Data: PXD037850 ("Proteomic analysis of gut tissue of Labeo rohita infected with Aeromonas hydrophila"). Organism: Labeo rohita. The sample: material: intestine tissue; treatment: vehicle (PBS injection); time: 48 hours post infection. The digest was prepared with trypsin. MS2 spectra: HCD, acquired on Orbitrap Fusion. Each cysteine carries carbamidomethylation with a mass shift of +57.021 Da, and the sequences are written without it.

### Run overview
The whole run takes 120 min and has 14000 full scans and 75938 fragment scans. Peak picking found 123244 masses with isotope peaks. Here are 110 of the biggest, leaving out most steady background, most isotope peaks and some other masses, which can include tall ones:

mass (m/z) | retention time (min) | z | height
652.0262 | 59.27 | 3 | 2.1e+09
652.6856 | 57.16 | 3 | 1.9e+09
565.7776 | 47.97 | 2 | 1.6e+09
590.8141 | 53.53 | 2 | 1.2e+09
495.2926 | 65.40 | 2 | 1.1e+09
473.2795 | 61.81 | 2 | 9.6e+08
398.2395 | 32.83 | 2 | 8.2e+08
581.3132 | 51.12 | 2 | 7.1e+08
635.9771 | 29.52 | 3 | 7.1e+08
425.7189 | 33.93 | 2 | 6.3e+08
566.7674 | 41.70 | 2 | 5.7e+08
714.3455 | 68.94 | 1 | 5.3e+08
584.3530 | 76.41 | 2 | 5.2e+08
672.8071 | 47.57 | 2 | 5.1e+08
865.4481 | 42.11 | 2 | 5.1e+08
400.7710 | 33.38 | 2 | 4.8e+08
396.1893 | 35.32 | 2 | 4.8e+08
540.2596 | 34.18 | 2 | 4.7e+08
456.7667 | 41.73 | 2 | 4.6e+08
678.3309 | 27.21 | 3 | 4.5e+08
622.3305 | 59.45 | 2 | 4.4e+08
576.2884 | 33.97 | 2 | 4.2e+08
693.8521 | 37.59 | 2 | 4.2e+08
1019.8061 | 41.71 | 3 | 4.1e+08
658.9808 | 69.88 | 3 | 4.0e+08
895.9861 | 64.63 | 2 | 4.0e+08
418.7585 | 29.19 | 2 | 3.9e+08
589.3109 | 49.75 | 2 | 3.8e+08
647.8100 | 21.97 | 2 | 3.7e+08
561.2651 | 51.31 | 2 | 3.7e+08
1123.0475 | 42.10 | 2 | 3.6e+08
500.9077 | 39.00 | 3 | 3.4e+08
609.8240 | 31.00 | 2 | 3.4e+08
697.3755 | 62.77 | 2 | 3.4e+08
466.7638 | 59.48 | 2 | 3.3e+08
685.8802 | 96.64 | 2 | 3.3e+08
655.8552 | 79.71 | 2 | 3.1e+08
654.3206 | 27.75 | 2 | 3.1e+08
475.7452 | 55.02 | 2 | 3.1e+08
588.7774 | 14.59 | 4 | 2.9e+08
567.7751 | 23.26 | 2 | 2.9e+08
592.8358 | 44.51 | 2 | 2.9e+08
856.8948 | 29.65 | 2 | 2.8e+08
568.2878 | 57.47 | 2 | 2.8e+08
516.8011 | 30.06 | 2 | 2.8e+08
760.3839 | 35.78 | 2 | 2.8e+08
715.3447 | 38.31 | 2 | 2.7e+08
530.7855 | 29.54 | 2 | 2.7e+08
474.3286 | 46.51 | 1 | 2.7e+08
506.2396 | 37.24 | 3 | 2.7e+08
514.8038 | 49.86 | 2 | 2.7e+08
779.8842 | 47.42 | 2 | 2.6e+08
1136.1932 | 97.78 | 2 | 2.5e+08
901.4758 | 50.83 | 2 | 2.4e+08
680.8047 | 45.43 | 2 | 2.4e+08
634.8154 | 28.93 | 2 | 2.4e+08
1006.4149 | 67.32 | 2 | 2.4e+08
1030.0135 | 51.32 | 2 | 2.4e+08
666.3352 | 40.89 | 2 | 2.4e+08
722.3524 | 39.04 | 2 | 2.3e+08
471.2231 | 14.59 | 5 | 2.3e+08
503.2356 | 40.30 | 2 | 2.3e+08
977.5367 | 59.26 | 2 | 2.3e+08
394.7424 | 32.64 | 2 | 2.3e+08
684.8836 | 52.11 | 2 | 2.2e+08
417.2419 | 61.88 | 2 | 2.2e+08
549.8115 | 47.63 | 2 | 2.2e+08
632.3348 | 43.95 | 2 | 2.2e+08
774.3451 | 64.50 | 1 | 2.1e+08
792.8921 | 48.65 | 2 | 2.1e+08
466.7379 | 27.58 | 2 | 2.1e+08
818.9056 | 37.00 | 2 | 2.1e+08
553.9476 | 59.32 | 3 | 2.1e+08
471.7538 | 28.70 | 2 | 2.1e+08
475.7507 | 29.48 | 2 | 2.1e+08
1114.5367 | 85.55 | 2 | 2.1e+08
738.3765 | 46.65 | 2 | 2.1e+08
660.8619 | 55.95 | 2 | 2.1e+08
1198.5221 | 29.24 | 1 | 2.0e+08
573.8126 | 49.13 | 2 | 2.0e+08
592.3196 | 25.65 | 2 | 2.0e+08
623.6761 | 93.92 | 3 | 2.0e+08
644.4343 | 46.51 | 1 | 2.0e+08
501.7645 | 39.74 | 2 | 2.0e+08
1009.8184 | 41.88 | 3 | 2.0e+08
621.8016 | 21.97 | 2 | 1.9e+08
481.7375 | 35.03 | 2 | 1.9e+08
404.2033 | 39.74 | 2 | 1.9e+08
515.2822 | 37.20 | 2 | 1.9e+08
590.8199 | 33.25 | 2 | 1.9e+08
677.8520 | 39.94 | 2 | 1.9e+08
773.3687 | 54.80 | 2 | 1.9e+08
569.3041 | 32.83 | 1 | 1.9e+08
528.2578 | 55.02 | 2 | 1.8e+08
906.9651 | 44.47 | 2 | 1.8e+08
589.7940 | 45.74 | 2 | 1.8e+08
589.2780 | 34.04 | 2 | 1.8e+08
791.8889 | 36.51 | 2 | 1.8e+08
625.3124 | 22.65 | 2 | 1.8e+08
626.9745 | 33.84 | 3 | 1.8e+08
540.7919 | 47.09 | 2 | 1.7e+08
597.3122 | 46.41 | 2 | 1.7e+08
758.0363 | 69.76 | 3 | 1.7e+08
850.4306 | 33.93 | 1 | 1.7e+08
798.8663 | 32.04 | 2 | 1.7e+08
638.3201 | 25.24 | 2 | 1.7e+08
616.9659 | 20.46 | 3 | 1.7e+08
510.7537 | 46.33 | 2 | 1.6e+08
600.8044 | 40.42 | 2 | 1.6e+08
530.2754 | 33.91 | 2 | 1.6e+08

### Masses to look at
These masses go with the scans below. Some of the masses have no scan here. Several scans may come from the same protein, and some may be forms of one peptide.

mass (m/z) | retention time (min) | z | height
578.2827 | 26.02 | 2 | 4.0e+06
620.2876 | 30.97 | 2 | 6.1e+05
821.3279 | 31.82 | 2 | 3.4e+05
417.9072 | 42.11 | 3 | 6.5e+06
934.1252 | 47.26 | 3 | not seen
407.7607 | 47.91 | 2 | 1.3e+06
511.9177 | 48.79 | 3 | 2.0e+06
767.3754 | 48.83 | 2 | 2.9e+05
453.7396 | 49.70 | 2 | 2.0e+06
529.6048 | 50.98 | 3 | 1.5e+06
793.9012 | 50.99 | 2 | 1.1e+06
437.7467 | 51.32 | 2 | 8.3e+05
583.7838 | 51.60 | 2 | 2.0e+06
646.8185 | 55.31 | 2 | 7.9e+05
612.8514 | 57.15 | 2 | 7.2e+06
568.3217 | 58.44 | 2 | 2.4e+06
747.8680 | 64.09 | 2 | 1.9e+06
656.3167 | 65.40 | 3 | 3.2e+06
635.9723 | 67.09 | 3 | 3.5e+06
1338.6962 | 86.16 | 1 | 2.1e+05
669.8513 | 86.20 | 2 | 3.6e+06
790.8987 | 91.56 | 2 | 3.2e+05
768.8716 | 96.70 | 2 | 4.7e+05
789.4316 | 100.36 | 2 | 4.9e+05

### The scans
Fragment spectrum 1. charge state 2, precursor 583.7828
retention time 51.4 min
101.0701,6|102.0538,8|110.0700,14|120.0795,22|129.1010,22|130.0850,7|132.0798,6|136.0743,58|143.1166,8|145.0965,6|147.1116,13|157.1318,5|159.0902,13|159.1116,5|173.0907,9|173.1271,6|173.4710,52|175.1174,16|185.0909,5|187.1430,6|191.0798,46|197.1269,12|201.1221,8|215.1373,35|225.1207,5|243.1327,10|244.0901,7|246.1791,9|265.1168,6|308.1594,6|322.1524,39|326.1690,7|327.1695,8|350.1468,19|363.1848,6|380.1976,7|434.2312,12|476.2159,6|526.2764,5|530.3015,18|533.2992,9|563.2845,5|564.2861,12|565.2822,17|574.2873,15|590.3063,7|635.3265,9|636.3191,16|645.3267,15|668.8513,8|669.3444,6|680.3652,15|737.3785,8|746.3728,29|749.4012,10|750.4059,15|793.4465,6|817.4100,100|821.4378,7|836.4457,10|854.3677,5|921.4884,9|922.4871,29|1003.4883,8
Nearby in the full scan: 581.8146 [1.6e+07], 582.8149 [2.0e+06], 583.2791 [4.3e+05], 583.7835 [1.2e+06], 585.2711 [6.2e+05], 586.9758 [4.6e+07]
Explained peaks: {"y1 +R": 175.1174, "y4 +LQN": 530.3015, "y5 +D": 645.3267, "y6 +T": 746.3728, "y7 +A": 817.4100, "y8 +W": 1003.4883, "b2 +YW": 350.1468, "a2": 322.1524, "immonium Q": 101.0701, "immonium Y": 136.0743, "immonium W": 159.0902}
Leading candidate: YWATDLQNR
Assignment confidence: confident
Protein: Long-chain specific acyl-CoA dehydrogenase, mitochondrial (ROHU_022555, A0A498N4S4)

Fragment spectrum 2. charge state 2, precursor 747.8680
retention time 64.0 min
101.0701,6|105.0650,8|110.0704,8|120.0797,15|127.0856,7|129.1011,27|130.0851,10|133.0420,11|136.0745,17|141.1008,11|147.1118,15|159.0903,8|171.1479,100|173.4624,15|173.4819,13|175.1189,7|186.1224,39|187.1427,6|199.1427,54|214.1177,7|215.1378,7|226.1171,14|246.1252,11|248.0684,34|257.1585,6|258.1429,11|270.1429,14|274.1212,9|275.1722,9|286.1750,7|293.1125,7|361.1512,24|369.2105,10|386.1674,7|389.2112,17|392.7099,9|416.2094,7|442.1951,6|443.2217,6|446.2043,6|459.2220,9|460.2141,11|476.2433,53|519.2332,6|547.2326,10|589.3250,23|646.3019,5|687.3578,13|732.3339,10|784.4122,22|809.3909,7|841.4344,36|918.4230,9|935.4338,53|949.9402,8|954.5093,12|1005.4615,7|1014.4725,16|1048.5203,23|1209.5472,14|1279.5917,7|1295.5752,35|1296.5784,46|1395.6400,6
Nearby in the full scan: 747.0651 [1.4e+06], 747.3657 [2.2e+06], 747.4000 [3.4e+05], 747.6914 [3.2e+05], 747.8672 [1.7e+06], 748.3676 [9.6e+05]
Explained peaks: {"y1 +K": 147.1118, "y2 +Q": 275.1722, "y3 +N": 389.2112, "y4 +S": 476.2433, "y5 +I": 589.3250, "y7 +WC": 935.4338, "y8 +L": 1048.5203, "y10 +SC": 1295.5752, "b2 +VV": 199.1427, "b3 +S": 286.1750, "b4 +C": 446.2043, "y1-H2O": 129.1011, "y1-NH3": 130.0851, "y2-H2O": 257.1585, "y2-NH3": 258.1429, "y4-NH3": 459.2220, "y6-NH3": 732.3339, "a2": 171.1479, "int. CL-CO": 246.1252, "int. SC": 248.0684, "int. CL": 274.1212, "int. SCL": 361.1512, "int. ISNQ": 443.2217, "int. SCLW": 547.2326, "immonium Q": 101.0701, "immonium C(cam)": 133.0420, "immonium W": 159.0903, "y10 isotope": 1296.5784}
Leading candidate: VVSCLWCISNQK at M+1
Assignment confidence: confident
Protein: Unconventional myosin-X-like protein (ROHU_019565, A0A498N4U9)

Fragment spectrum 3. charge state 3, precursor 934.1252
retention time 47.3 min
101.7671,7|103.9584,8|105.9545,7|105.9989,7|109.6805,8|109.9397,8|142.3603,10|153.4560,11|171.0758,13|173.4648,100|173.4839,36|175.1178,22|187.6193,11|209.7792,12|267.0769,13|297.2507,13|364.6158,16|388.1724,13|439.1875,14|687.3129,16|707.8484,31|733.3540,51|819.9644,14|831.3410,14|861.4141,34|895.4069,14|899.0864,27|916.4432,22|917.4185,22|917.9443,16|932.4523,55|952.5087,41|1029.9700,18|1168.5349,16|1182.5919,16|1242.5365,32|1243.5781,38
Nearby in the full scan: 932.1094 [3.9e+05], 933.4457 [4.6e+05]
Explained peaks: no assignments
Leading candidate: no confident match

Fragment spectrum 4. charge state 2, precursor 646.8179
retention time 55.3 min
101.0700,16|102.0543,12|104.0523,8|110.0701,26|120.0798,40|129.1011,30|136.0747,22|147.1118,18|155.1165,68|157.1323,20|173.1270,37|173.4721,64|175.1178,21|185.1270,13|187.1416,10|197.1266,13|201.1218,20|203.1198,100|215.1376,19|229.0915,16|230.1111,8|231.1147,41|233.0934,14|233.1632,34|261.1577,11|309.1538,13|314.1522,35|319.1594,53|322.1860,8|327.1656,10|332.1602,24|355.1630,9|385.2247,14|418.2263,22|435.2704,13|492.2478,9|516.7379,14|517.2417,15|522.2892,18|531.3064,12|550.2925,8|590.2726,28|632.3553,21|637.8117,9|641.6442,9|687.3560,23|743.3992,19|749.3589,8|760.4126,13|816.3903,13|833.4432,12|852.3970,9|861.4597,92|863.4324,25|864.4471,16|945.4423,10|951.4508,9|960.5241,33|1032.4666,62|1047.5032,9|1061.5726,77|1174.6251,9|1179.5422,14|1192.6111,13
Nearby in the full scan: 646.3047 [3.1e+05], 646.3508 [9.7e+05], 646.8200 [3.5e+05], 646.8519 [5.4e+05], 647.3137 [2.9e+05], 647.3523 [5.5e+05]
Explained peaks: {"y1 +R": 175.1178, "y2 +F": 322.1860, "y3 +L": 435.2704, "y4 +D": 550.2925, "y5 +H": 687.3560, "y6 +E": 816.3903, "y7 +E": 945.4423, "y8 +S": 1032.4666, "y8^2+": 516.7379, "y9 +F": 1179.5422, "y9^2+": 590.2726, "b2 +IF": 261.1577, "a2": 233.1632, "parent-H2O^2+": 637.8117, "immonium E": 102.0543, "immonium H": 110.0701, "immonium F": 120.0798, "y8^2+ isotope": 517.2417}
Leading candidate: IFSEEHDLFR
Assignment confidence: confident
Protein: Long-chain specific acyl-CoA dehydrogenase, mitochondrial (ROHU_022555, A0A498N4S4)
Likely interfering peptide: VMTVTQTLVDGK, 2+, precursor 646.35. Ions: y1 147.1118, b2 231.1147, y3 319.1594, b3 332.1602, y4 418.2263, y6 632.3553, y7 760.4126, y8 861.4597, y10 1061.5726, y11 1192.6111

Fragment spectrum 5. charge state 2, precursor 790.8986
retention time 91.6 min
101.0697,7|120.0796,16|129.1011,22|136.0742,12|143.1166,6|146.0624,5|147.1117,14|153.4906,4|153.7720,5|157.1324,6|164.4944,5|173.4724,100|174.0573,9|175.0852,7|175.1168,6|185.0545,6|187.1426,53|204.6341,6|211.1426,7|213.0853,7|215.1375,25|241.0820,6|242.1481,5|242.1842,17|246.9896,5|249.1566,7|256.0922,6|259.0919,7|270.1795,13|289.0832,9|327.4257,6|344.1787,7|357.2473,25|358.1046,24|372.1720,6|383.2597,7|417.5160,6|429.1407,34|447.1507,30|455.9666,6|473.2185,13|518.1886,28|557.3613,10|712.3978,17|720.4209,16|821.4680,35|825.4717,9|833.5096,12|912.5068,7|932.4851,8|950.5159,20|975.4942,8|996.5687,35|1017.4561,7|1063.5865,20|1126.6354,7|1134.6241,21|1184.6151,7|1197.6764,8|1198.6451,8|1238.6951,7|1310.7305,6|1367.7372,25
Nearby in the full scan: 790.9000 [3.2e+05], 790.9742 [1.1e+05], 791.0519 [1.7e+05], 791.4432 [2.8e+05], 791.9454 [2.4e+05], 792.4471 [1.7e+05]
Explained peaks: {"y1 +K": 147.1117, "y7": 821.4680, "y8 +E": 950.5159, "y9 +L": 1063.5865, "y10 +A": 1134.6241, "b1 +(ac)-M": 174.0573, "b2 +D": 289.0832, "b4 +SA": 447.1507, "b5 +A": 518.1886, "y1-H2O": 129.1011, "b3-H2O": 358.1046, "b4-H2O": 429.1407, "a1": 146.0624, "immonium Y": 136.0742}
Leading candidate: (ac)-MDSAALEPTLYTVK
Assignment confidence: confident
Protein: Coatomer subunit zeta (ROHU_005934, A0A498MY19)

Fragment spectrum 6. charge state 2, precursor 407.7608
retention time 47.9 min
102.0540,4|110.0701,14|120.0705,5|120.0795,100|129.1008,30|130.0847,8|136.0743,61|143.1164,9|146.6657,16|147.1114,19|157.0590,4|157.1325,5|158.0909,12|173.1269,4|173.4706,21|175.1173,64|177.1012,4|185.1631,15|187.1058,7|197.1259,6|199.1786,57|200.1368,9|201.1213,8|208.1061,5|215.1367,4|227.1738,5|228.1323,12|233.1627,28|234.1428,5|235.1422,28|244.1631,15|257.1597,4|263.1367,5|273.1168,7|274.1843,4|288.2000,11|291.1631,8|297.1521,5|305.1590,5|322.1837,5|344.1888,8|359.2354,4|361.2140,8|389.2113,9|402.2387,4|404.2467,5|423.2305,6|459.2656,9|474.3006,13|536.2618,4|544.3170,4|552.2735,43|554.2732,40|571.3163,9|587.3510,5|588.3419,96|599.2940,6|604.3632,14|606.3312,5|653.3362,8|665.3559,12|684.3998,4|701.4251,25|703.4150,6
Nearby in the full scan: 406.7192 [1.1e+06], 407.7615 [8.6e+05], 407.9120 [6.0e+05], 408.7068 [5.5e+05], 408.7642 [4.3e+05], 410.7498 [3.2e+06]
Explained peaks: {"y1 +R": 175.1173, "y2 +V": 274.1843, "y3 +S": 361.2140, "y4 +L": 474.3006, "y5 +N": 588.3419, "y6 +I": 701.4251, "b2 +II": 227.1738, "y1-NH3": 158.0909, "y2-NH3": 257.1597, "y3-NH3": 344.1888, "y5-NH3": 571.3163, "y6-NH3": 684.3998, "a2": 199.1786}
Leading candidate: IINLSVR
Assignment confidence: confident
Protein: Tumor necrosis factor alpha-induced 2-like protein (ROHU_032047, A0A498LI06)

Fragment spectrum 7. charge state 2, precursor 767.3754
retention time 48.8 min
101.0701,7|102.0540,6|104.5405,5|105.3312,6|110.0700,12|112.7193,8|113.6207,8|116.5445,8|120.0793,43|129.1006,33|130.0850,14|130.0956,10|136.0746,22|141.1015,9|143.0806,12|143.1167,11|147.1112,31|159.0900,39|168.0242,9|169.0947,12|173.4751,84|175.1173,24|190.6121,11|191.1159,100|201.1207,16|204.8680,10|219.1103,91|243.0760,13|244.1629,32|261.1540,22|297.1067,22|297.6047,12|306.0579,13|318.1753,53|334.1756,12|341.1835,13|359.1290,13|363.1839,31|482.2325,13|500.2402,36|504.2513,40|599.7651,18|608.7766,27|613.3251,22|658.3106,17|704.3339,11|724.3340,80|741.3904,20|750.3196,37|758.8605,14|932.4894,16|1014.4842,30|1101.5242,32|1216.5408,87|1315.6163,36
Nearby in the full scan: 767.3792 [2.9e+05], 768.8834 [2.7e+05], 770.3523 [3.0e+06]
Explained peaks: {"y1 +K": 147.1112, "y3 +SE": 363.1839, "y4 +H": 500.2402, "y5 +L": 613.3251, "y8 +CLQ": 1014.4842, "y9 +S": 1101.5242, "y10 +D": 1216.5408, "y10^2+": 608.7766, "y11 +V": 1315.6163, "y11^2+": 658.3106, "b2 +AF": 219.1103, "b3 +V": 318.1753, "y1-H2O": 129.1006, "y1-NH3": 130.0850, "y4-H2O": 482.2325, "a2": 191.1159, "immonium Q": 101.0701, "immonium E": 102.0540, "immonium H": 110.0700, "immonium F": 120.0793}
Leading candidate: AFVDSCLQLHSEK
Assignment confidence: confident
Protein: a variant or close relative of Long-chain specific acyl-CoA dehydrogenase, mitochondrial (ROHU_022555, A0A498N4S4)

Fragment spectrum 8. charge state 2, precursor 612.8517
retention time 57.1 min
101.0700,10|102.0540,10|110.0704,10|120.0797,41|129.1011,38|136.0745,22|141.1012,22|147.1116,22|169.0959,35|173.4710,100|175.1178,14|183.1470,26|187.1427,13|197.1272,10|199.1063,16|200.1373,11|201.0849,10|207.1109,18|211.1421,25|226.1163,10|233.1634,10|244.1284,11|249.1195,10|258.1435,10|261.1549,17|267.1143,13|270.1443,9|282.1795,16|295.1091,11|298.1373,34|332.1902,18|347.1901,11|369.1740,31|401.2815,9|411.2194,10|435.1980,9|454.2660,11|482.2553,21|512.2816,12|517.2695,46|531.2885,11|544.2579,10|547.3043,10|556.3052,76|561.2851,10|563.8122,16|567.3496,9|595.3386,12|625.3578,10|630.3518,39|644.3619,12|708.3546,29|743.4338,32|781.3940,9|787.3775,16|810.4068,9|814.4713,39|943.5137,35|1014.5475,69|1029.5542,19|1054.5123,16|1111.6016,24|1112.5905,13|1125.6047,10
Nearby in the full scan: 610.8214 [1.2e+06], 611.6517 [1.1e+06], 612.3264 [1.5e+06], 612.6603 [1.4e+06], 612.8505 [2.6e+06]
Explained peaks: {"y1 +K": 147.1116, "y2 +N": 261.1549, "y3 +A": 332.1902, "y5 +GQ": 517.2695, "y6 +L": 630.3518, "y7 +L": 743.4338, "y8 +A": 814.4713, "y9 +E": 943.5137, "y10 +A": 1014.5475, "y11 +P": 1111.6016, "y11^2+": 556.3052, "b2 +LP": 211.1421, "b3 +A": 282.1795, "b4 +E": 411.2194, "b5 +A": 482.2553, "b6 +L": 595.3386, "y1-H2O": 129.1011, "y2-NH3": 244.1284, "y11-H2O^2+": 547.3043, "a2": 183.1470, "a5": 454.2660, "a6": 567.3496, "int. PA-CO": 141.1012, "int. PA": 169.0959, "int. AE": 201.0849, "int. PAE": 298.1373, "int. PAEA": 369.1740, "immonium Q": 101.0700, "immonium E": 102.0540}
Leading candidate: LPAEALLGQANK
Assignment confidence: confident
Protein: Long-chain specific acyl-CoA dehydrogenase, mitochondrial (ROHU_022555, A0A498N4S4)

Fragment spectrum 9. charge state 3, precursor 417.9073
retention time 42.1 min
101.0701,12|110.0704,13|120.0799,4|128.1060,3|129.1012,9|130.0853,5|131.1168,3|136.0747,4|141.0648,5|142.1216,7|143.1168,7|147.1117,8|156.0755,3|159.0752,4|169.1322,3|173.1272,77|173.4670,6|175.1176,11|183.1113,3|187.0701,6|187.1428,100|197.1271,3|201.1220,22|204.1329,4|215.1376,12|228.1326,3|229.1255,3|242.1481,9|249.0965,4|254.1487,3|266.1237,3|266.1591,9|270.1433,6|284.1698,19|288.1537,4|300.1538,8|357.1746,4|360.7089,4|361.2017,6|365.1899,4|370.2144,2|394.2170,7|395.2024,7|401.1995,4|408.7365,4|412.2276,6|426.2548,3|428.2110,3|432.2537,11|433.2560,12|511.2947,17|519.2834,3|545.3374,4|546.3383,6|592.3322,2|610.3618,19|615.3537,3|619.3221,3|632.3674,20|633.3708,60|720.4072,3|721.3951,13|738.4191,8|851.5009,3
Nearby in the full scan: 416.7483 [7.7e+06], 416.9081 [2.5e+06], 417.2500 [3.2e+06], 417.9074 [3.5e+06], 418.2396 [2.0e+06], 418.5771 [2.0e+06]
Explained peaks: {"y1 +K": 147.1117, "y2 +H": 284.1698, "y3 +Q": 412.2276, "y4 +V": 511.2947, "y5 +V": 610.3618, "y6 +Q": 738.4191, "y7 +L": 851.5009, "y7^2+": 426.2548, "y9^2+ +AD": 519.2834, "b2 +TI": 215.1376, "b4 +AD": 401.1995, "y1-H2O": 129.1012, "y1-NH3": 130.0853, "y2-H2O": 266.1591, "y3-H2O": 394.2170, "y3-NH3": 395.2024, "y6-NH3": 721.3951, "y6-NH3^2+": 361.2017, "b2-H2O": 197.1271, "a2": 187.1428, "int. IAD": 300.1538, "int. DLQ": 357.1746, "int. VQH": 365.1899, "int. ADLQ": 428.2110, "immonium Q": 101.0701, "immonium H": 110.0704}
Leading candidate: TIADLQVVQHK
Assignment confidence: confident
Protein: Long-chain specific acyl-CoA dehydrogenase, mitochondrial (ROHU_022555, A0A498N4S4)
Likely interfering peptide: SISISVAR, 2+, precursor 416.75. Ions: y1 175.1176, b2 201.1220, b3 288.1537, y4 432.2537, y5 545.3374, y6 632.3674

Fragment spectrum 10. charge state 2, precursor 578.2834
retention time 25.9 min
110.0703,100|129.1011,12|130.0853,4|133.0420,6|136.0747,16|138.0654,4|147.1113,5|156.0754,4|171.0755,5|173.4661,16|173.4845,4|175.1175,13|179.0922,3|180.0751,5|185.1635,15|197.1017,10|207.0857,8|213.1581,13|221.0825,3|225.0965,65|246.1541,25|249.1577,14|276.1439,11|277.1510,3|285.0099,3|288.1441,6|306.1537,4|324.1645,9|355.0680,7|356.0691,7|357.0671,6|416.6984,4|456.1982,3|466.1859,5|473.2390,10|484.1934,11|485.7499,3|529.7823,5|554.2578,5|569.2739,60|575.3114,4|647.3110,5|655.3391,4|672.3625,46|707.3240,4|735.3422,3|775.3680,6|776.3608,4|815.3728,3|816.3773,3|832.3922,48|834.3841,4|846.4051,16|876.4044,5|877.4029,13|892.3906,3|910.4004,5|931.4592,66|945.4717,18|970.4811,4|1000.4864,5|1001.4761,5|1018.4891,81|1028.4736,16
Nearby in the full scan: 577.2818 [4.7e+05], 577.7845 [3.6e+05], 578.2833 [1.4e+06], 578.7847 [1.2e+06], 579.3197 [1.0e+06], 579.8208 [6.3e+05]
Explained peaks: {"y1 +R": 175.1175, "y2 +A": 246.1541, "y5 +LSE": 575.3114, "y6 +P": 672.3625, "y7 +C": 832.3922, "y7^2+": 416.6984, "y8 +V": 931.4592, "y9 +S": 1018.4891, "b2 +HS": 225.0965, "b3 +V": 324.1645, "b4 +C": 484.1934, "b8": 910.4004, "y6-NH3": 655.3391, "y7-NH3": 815.3728, "y9-H2O": 1000.4864, "b2-H2O": 207.0857, "b3-H2O": 306.1537, "b4-H2O": 466.1859, "b8-H2O": 892.3906, "a2": 197.1017, "a4": 456.1982, "parent-H2O^2+": 569.2739, "immonium H": 110.0703, "immonium C(cam)": 133.0420}
Leading candidate: HSVCPLSEAR
Assignment confidence: confident
Protein: Unconventional myosin-X-like protein (ROHU_019565, A0A498N4U9)

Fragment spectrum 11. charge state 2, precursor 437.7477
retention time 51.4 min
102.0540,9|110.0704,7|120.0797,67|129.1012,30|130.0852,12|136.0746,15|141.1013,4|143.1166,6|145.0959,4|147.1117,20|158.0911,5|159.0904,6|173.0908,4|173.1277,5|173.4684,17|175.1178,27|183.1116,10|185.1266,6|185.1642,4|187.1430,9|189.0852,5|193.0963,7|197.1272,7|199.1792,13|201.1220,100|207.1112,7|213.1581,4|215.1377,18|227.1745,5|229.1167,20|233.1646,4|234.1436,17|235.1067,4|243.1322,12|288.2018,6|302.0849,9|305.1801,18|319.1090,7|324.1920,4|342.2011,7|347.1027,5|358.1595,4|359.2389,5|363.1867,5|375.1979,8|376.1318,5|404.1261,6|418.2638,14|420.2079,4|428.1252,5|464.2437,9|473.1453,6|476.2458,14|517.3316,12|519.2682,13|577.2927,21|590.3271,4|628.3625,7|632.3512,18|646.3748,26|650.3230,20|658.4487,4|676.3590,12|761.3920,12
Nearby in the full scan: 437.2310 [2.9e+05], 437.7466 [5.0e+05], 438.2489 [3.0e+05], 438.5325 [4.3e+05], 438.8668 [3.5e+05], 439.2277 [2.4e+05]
Explained peaks: {"y1 +K": 147.1117, "y2 +S": 234.1436, "y3 +A": 305.1801, "y4 +L": 418.2638, "y5 +V": 517.3316, "y6 +E": 646.3748, "b2 +DL": 229.1167, "b3 +E": 358.1595, "y1-H2O": 129.1012, "y1-NH3": 130.0852, "y6-H2O": 628.3625, "a2": 201.1220, "int. LEV-H2O": 324.1920, "int. LEV": 342.2011, "immonium E": 102.0540}
Leading candidate: DLEVLASK
Assignment confidence: probable

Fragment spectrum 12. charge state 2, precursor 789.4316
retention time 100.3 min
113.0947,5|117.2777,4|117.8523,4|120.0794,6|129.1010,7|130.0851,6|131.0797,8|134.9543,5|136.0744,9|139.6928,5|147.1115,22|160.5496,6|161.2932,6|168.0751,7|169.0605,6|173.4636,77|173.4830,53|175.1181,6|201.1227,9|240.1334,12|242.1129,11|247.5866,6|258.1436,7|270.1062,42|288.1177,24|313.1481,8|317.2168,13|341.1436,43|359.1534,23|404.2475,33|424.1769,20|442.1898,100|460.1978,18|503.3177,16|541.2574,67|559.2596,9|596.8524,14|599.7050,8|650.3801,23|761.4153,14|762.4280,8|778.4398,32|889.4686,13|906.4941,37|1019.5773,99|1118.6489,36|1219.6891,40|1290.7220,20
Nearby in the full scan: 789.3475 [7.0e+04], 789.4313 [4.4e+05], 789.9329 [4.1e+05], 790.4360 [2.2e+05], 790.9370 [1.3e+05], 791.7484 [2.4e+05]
Explained peaks: {"y1 +K": 147.1115, "y3 +GL": 317.2168, "y4 +S": 404.2475, "y5 +V": 503.3177, "y6 +F": 650.3801, "y7 +Q": 778.4398, "y8 +Q": 906.4941, "y9 +L": 1019.5773, "y10 +V": 1118.6489, "y11 +T": 1219.6891, "y12 +A": 1290.7220, "b3 +(ac)-SGT": 288.1177, "b4 +A": 359.1534, "b5 +T": 460.1978, "b6 +V": 559.2596, "y1-H2O": 129.1010, "y1-NH3": 130.0851, "y7-NH3": 761.4153, "y8-NH3": 889.4686, "b2-H2O": 169.0605, "b3-H2O": 270.1062, "b4-H2O": 341.1436, "b5-H2O": 442.1898, "b6-H2O": 541.2574, "int. TV": 201.1227, "int. SGL-H2O": 240.1334, "int. SGL": 258.1436, "immonium F": 120.0794}
Leading candidate: (ac)-SGTATVLQQFVSGLK
Assignment confidence: confident
Protein: Serine/threonine-protein kinase TOR (ROHU_029411, A0A498LWP3)

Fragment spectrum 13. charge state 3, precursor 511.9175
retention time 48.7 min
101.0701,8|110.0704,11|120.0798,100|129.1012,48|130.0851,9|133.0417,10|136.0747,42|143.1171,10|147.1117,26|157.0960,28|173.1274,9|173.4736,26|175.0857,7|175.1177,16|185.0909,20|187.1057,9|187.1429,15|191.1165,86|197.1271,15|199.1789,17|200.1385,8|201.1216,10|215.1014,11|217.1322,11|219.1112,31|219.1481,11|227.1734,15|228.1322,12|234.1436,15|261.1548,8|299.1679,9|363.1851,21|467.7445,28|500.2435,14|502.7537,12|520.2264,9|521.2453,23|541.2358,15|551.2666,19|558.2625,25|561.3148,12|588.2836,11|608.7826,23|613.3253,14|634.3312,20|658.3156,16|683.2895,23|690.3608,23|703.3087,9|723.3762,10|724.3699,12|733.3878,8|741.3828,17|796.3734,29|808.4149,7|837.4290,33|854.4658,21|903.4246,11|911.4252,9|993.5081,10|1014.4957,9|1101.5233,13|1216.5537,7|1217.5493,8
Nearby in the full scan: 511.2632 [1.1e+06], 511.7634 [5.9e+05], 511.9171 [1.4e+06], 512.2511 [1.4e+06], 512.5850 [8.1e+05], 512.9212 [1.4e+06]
Same neutral mass as scan 7, at another charge and at about the same time. The peaks in common include that scan's y3, y4, y5, y8, y9, y10, y10^2+ and y11^2+.
Explained peaks: {"y1 +K": 147.1117, "y3 +SE": 363.1851, "y4 +H": 500.2435, "y5 +L": 613.3253, "y6 +Q": 741.3828, "y7 +L": 854.4658, "y8 +C": 1014.4957, "y9 +S": 1101.5233, "y9^2+": 551.2666, "y10 +D": 1216.5537, "y10^2+": 608.7826, "y11^2+ +V": 658.3156, "b2 +AF": 219.1112, "y1-H2O": 129.1012, "y1-NH3": 130.0851, "y6-H2O": 723.3762, "a2": 191.1165, "immonium Q": 101.0701, "immonium H": 110.0704, "immonium F": 120.0798, "immonium C(cam)": 133.0417, "y10 isotope": 1217.5493}
Leading candidate: AFVDSCLQLHSEK
Assignment confidence: confident
Protein: a variant or close relative of Long-chain specific acyl-CoA dehydrogenase, mitochondrial (ROHU_022555, A0A498N4S4)

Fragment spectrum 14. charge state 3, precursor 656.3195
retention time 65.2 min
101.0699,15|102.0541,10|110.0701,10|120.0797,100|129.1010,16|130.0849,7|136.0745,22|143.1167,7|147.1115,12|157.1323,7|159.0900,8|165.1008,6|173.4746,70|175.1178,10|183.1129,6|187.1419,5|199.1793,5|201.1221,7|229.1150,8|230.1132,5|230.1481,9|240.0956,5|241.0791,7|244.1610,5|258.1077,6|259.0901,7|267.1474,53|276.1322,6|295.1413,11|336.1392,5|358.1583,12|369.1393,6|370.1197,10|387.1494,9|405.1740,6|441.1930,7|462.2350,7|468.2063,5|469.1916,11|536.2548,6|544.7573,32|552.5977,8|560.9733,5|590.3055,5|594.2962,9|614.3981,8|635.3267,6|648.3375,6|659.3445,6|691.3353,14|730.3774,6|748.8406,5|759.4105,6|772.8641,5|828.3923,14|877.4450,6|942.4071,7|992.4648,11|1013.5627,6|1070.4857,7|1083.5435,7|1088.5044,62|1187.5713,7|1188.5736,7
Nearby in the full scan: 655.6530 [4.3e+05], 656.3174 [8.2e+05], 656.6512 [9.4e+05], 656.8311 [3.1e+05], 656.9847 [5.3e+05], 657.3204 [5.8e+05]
Explained peaks: {"y1 +K": 147.1115, "y3 +WE": 462.2350, "y5 +TQ": 691.3353, "y6 +H": 828.3923, "y8 +PY": 1088.5044, "y8^2+": 544.7573, "y9 +V": 1187.5713, "y9^2+": 594.2962, "y12^2+ +EEV": 772.8641, "b2 +FF": 295.1413, "y1-H2O": 129.1010, "y1-NH3": 130.0849, "a2": 267.1474, "int. EV-CO": 201.1221, "int. EV": 229.1150, "int. TQ": 230.1132, "int. QE-H2O": 240.0956, "int. EE-H2O": 241.0791, "int. QE": 258.1077, "int. EE": 259.0901, "int. FQ": 276.1322, "int. EEV": 358.1583, "int. QEE-H2O": 369.1393, "int. QEE": 387.1494, "int. FQE": 405.1740, "immonium Q": 101.0699, "immonium E": 102.0541, "immonium H": 110.0701, "immonium F": 120.0797, "immonium Y": 136.0745, "immonium W": 159.0900, "y9 isotope": 1188.5736}
Leading candidate: FFQEEVVPYHTQWEK
Assignment confidence: confident
Protein: Long-chain specific acyl-CoA dehydrogenase, mitochondrial (ROHU_022555, A0A498N4S4)

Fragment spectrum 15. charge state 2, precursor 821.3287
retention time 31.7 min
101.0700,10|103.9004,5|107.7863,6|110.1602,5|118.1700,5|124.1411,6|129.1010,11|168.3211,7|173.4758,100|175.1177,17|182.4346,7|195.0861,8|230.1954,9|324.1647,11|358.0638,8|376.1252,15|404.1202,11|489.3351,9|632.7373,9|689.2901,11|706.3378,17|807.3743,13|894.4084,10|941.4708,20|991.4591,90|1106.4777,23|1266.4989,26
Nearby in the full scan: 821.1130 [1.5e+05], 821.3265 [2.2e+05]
Explained peaks: {"y1 +R": 175.1177, "y6": 706.3378, "y7 +T": 807.3743, "y8 +S": 894.4084, "y9 +P": 991.4591, "y10 +D": 1106.4777, "y11 +C": 1266.4989, "b3 +CSQ": 376.1252, "int. QCD": 404.1202, "immonium Q": 101.0700}
Leading candidate: CSQCDPSTSEDSIR
Assignment confidence: confident
Protein: Tumor necrosis factor alpha-induced 2-like protein (ROHU_032047, A0A498LI06)

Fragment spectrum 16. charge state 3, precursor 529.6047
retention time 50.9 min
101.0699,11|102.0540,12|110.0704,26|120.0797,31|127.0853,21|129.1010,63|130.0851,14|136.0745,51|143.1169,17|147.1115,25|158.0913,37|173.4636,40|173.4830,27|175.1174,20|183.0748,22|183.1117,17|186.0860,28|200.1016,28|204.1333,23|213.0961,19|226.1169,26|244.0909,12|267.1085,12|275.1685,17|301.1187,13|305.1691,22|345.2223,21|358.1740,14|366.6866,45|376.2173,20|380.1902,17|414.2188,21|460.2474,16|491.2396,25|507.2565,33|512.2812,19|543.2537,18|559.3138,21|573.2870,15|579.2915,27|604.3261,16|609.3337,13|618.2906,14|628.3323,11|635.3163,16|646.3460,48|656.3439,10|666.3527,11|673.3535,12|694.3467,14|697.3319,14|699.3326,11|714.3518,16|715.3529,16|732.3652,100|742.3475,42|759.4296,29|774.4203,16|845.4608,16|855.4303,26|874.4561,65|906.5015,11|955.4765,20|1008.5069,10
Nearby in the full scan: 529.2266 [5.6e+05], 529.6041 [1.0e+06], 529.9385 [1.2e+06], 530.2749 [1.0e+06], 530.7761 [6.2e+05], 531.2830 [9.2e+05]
Explained peaks: {"y1 +K": 147.1115, "y2 +G": 204.1333, "y3 +A": 275.1685, "y4 +T": 376.2173, "y5 +M": 507.2565, "y6 +Q": 635.3163, "y7 +P": 732.3652, "y7^2+": 366.6866, "y8 +I": 845.4608, "y9 +Y": 1008.5069, "y10^2+ +H": 573.2870, "y12^2+ +IE": 694.3467, "b2 +AQ": 200.1016, "b5 +IEH": 579.2915, "b6 +Y": 742.3475, "b7 +I": 855.4303, "y1-H2O": 129.1010, "y1-NH3": 130.0851, "y6-NH3": 618.2906, "y7-H2O": 714.3518, "y7-NH3^2+": 358.1740, "y8-H2O^2+": 414.2188, "b2-NH3": 183.0748, "int. PQ": 226.1169, "int. EH": 267.1085, "int. IEH": 380.1902, "int. IEHY": 543.2537, "immonium Q": 101.0699, "immonium E": 102.0540, "immonium H": 110.0704, "immonium Y": 136.0745}
Leading candidate: AQIEHYIPQMTAGK
Assignment confidence: confident
Protein: Long-chain specific acyl-CoA dehydrogenase, mitochondrial (ROHU_022555, A0A498N4S4)
Likely interfering peptide: NADLSVDGLR, 2+, precursor 530.28. Ions: y1 175.1174, b2 186.0860, y3 345.2223, y4 460.2474, y5 559.3138, y6 646.3460, y7 759.4296, y8 874.4561

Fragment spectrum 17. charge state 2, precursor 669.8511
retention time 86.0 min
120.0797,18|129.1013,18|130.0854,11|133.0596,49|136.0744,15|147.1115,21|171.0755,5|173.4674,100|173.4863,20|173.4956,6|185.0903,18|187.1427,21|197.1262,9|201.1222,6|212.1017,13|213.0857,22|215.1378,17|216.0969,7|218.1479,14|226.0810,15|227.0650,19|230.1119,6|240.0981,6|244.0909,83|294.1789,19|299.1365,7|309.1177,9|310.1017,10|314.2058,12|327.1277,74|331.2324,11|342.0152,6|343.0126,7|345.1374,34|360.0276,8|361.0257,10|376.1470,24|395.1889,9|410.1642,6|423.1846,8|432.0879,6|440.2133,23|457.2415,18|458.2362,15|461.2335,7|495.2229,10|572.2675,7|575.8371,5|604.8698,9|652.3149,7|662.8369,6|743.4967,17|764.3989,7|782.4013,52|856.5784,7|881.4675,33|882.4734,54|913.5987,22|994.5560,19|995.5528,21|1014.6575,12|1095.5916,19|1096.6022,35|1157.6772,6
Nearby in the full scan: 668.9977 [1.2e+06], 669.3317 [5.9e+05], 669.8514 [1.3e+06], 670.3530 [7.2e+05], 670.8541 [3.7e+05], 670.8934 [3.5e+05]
Explained peaks: {"y1 +K": 147.1115, "y2 +F": 294.1789, "y3 +Y": 457.2415, "y4 +D": 572.2675, "y6 +LP": 782.4013, "y7 +V": 881.4675, "y8 +L": 994.5560, "y9 +T": 1095.5916, "b2 +DQ": 244.0909, "b3 +T": 345.1374, "y1-H2O": 129.1013, "y1-NH3": 130.0854, "y6-H2O": 764.3989, "b2-H2O": 226.0810, "b2-NH3": 227.0650, "b3-H2O": 327.1277, "b4-H2O": 440.2133, "a2": 216.0969, "int. PD-CO": 185.0903, "int. TL-CO": 187.1427, "int. TL-H2O": 197.1262, "int. QT-H2O": 212.1017, "int. PD": 213.0857, "int. TL": 215.1378, "int. QT": 230.1119, "int. TLV": 314.2058, "int. PDY": 376.1470, "immonium F": 120.0797, "immonium Y": 136.0744, "y8 isotope": 995.5528}
Leading candidate: DQTLVLPDYFK
Assignment confidence: confident
Protein: BTB POZ domain-containing KCTD12-like protein (ROHU_013658, A0A498LBV4)

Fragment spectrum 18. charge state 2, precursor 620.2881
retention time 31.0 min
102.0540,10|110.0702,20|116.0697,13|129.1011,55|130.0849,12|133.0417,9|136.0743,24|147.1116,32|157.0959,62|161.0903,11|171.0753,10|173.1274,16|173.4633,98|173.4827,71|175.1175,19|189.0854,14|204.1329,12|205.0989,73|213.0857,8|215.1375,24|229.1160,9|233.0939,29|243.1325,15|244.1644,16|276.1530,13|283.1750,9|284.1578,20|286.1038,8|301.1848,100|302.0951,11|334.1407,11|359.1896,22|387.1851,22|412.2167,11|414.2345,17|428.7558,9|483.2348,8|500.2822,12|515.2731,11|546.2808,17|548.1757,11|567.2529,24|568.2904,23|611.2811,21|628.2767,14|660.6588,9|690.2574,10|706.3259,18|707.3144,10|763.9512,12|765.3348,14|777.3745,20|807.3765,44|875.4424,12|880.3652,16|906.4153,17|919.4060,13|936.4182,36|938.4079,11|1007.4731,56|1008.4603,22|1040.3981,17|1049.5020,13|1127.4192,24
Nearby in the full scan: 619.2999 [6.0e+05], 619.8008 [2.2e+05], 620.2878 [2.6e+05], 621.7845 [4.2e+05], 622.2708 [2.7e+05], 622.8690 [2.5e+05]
Explained peaks: {"y1 +K": 147.1116, "y2 +G": 204.1329, "y3 +P": 301.1848, "y5 +AQ": 500.2822, "y9": 1007.4731, "b2 +TM": 233.0939, "b3 +T": 334.1407, "y1-H2O": 129.1011, "y1-NH3": 130.0849, "y3-H2O": 283.1750, "y3-NH3": 284.1578, "y4-NH3": 412.2167, "a2": 205.0989, "parent-H2O^2+": 611.2811, "immonium E": 102.0540, "immonium Y": 136.0743}
Leading candidate: TMTENYAQPGK
Assignment confidence: confident
Protein: Tetraspanin-11 (H4Q32_021778, A0ABQ8MRZ0)

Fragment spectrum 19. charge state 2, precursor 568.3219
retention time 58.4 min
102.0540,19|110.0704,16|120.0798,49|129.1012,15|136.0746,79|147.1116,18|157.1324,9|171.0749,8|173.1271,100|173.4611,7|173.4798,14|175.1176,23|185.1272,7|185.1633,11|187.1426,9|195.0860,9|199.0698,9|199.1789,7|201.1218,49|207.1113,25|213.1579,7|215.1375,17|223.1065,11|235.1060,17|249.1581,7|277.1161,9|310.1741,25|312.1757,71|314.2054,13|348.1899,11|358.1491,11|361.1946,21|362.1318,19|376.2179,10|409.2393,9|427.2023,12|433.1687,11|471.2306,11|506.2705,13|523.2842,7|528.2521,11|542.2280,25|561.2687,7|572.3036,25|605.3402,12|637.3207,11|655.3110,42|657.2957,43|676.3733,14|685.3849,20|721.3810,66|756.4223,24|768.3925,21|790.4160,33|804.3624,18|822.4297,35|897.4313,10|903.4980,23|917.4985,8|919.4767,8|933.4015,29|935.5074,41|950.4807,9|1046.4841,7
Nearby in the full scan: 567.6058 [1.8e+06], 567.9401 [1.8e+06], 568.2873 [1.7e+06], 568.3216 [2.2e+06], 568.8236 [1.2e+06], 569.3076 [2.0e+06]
Explained peaks: {"y1 +K": 147.1116, "y4 +SAA": 376.2179, "y5 +F": 523.2842, "y7 +PT": 721.3810, "y7^2+": 361.1946, "y8 +T": 822.4297, "y9 +L": 935.5074, "b2 +SI": 201.1218, "b3 +L": 314.2054, "y1-H2O": 129.1012, "y9-H2O": 917.4985, "a2": 173.1271, "immonium F": 120.0798}
Leading candidate: SILTPTFSAAK
Assignment confidence: confident
Protein: Hydroperoxy icosatetraenoate dehydratase (ROHU_022033, A0A498MSU3)
Likely interfering peptide: AYLNAVTVMR, 2+, precursor 569.31. Ions: y1 175.1176, b2 235.1060, b3 348.1899, y4 506.2705, y5 605.3402, y6 676.3733, y7 790.4160, y8 903.4980

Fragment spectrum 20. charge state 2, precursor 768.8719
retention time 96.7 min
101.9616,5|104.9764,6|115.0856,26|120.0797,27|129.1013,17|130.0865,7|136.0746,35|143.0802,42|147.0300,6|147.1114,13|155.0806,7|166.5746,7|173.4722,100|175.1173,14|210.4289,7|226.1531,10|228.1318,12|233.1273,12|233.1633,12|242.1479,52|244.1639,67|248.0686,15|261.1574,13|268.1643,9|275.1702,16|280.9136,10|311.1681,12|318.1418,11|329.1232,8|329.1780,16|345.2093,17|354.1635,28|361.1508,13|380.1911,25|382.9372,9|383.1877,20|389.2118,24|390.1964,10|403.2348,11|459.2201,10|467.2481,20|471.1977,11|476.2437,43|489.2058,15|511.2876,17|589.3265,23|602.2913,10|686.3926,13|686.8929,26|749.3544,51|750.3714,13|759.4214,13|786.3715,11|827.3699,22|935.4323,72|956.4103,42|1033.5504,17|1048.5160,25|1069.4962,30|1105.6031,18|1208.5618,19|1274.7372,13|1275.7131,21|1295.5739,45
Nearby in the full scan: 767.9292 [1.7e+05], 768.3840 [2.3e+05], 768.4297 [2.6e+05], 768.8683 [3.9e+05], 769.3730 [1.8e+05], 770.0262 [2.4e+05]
Explained peaks: {"y1 +K": 147.1114, "y2 +Q": 275.1702, "y3 +N": 389.2118, "y4 +S": 476.2437, "y5 +I": 589.3265, "y6 +C": 749.3544, "y7 +W": 935.4323, "y8 +L": 1048.5160, "y10 +SC": 1295.5739, "b1 +(carb)-V": 143.0802, "b2 +V": 242.1479, "b3 +S": 329.1780, "b4 +C": 489.2058, "b5 +L": 602.2913, "y1-H2O": 129.1013, "y1-NH3": 130.0865, "y4-NH3": 459.2201, "b3-H2O": 311.1681, "b4-H2O": 471.1977, "a1": 115.0856, "int. SCL": 361.1508}
Leading candidate: (carb)-VVSCLWCISNQK
Assignment confidence: probable
Protein: Unconventional myosin-X-like protein (ROHU_019565, A0A498N4U9)

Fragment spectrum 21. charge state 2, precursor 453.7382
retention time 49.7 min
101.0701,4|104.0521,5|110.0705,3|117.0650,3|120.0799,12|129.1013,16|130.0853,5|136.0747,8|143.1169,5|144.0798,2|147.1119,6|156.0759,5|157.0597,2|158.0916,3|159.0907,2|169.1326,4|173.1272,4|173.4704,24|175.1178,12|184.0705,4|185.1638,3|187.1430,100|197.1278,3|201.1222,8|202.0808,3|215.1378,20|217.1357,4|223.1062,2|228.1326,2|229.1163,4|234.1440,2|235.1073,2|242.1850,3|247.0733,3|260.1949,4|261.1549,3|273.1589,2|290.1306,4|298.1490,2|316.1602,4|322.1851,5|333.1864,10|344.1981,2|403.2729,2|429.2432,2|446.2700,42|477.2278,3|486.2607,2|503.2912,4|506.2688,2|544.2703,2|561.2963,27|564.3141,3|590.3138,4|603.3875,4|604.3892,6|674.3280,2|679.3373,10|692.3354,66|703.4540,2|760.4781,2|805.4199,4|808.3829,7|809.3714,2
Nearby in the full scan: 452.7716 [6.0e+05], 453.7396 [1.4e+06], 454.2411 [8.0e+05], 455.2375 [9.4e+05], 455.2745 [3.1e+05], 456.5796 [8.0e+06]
Explained peaks: {"y1 +R": 175.1178, "y3 +GT": 333.1864, "y4 +I": 446.2700, "y5 +D": 561.2963, "y6 +M": 692.3354, "y7 +L": 805.4199, "b2 +TL": 215.1378, "y1-NH3": 158.0916, "y3-NH3": 316.1602, "y4-NH3": 429.2432, "y5-NH3": 544.2703, "y6-H2O": 674.3280, "b2-H2O": 197.1278, "a2": 187.1430, "int. DI-CO": 201.1222, "int. DI": 229.1163, "int. MD": 247.0733, "immonium M": 104.0521}
Leading candidate: TLMDIGTR
Assignment confidence: confident
Protein: Long-chain specific acyl-CoA dehydrogenase, mitochondrial (ROHU_022555, A0A498N4S4)

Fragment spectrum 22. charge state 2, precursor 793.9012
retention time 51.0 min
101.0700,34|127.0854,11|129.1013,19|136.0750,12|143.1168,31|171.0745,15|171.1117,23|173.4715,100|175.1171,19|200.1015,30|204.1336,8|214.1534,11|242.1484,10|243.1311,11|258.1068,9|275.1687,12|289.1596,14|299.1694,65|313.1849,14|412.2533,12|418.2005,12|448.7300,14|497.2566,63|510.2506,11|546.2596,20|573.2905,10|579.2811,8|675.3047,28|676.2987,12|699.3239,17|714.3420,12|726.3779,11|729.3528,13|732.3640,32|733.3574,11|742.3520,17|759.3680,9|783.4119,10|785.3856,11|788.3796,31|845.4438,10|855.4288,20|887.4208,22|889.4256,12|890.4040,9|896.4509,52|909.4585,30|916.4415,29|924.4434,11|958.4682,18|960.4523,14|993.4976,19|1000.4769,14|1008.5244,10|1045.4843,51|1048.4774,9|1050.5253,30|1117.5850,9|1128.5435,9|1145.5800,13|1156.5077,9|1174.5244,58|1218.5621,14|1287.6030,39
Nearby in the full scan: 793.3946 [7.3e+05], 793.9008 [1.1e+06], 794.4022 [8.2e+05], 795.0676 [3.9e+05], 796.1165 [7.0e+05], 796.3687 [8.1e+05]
Explained peaks: {"y1 +R": 175.1171, "y2 +N": 289.1596, "y3 +E": 418.2005, "y4 +Q": 546.2596, "y5 +E": 675.3047, "y6 +L": 788.3796, "y7 +Q": 916.4415, "y8 +E": 1045.4843, "y9 +E": 1174.5244, "y10 +L": 1287.6030, "b2 +VA": 171.1117, "b3 +Q": 299.1694, "b4 +L": 412.2533, "y9-H2O": 1156.5077, "a2": 143.1168, "int. AQL": 313.1849, "immonium Q": 101.0700}
Leading candidate: VAQLEEQLEQENR at M+1
Assignment confidence: probable
Protein: Myosin-11-like isoform X1 (ROHU_015601, A0A498NNZ3)

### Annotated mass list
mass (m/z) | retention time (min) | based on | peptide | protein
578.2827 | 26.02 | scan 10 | HSVCPLSEAR | Unconventional myosin-X-like protein (A0A498N4U9)
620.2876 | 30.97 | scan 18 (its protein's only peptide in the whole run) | TMTENYAQPGK | Tetraspanin-11 (A0ABQ8MRZ0) (rests on one peptide)
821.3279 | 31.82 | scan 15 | CSQCDPSTSEDSIR | Tumor necrosis factor alpha-induced 2-like protein (A0A498LI06)
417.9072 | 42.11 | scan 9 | TIADLQVVQHK | Long-chain specific acyl-CoA dehydrogenase, mitochondrial (A0A498N4S4)
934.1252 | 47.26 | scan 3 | not assigned | -
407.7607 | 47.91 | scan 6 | IINLSVR | Tumor necrosis factor alpha-induced 2-like protein (A0A498LI06)
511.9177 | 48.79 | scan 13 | AFVDSCLQLHSEK | a variant or close relative of Long-chain specific acyl-CoA dehydrogenase, mitochondrial (A0A498N4S4)
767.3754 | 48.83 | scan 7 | AFVDSCLQLHSEK | a variant or close relative of Long-chain specific acyl-CoA dehydrogenase, mitochondrial (A0A498N4S4)
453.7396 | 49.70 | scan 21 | TLMDIGTR | Long-chain specific acyl-CoA dehydrogenase, mitochondrial (A0A498N4S4)
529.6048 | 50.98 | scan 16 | AQIEHYIPQMTAGK | Long-chain specific acyl-CoA dehydrogenase, mitochondrial (A0A498N4S4)
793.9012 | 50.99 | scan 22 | VAQLEEQLEQENR at M+1 | Myosin-11-like isoform X1 (A0A498NNZ3)
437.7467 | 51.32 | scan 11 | DLEVLASK | -
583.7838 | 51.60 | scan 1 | YWATDLQNR | Long-chain specific acyl-CoA dehydrogenase, mitochondrial (A0A498N4S4)
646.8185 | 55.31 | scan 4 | IFSEEHDLFR | Long-chain specific acyl-CoA dehydrogenase, mitochondrial (A0A498N4S4)
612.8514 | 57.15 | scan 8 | LPAEALLGQANK | Long-chain specific acyl-CoA dehydrogenase, mitochondrial (A0A498N4S4)
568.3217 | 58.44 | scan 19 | SILTPTFSAAK | Hydroperoxy icosatetraenoate dehydratase (A0A498MSU3)
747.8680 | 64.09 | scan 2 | VVSCLWCISNQK at M+1 | Unconventional myosin-X-like protein (A0A498N4U9)
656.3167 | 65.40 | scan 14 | FFQEEVVPYHTQWEK | Long-chain specific acyl-CoA dehydrogenase, mitochondrial (A0A498N4S4)
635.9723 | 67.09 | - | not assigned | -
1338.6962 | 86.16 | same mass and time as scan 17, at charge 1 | DQTLVLPDYFK | BTB POZ domain-containing KCTD12-like protein (A0A498LBV4)
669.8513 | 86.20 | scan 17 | DQTLVLPDYFK | BTB POZ domain-containing KCTD12-like protein (A0A498LBV4)
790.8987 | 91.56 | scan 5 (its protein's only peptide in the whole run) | (ac)-MDSAALEPTLYTVK | Coatomer subunit zeta (A0A498MY19) (rests on one peptide)
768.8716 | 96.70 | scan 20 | (carb)-VVSCLWCISNQK | Unconventional myosin-X-like protein (A0A498N4U9)
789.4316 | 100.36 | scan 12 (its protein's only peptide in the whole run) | (ac)-SGTATVLQQFVSGLK | Serine/threonine-protein kinase TOR (A0A498LWP3) (rests on one peptide)

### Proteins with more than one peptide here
- Scans 1, 4, 7, 8, 9, 13, 14, 16 and 21: 8 peptides of Long-chain specific acyl-CoA dehydrogenase, mitochondrial (ROHU_022555, A0A498N4S4) or of its close relatives.
- Scans 2, 10 and 20: 2 peptides of Unconventional myosin-X-like protein (ROHU_019565, A0A498N4U9). These scans cover residues 2163-2174 and 2187-2196 of its 2287 residues.
- Scans 6 and 15: 2 peptides of Tumor necrosis factor alpha-induced 2-like protein (ROHU_032047, A0A498LI06). These scans cover residues 666-679 and 688-694 of its 931 residues.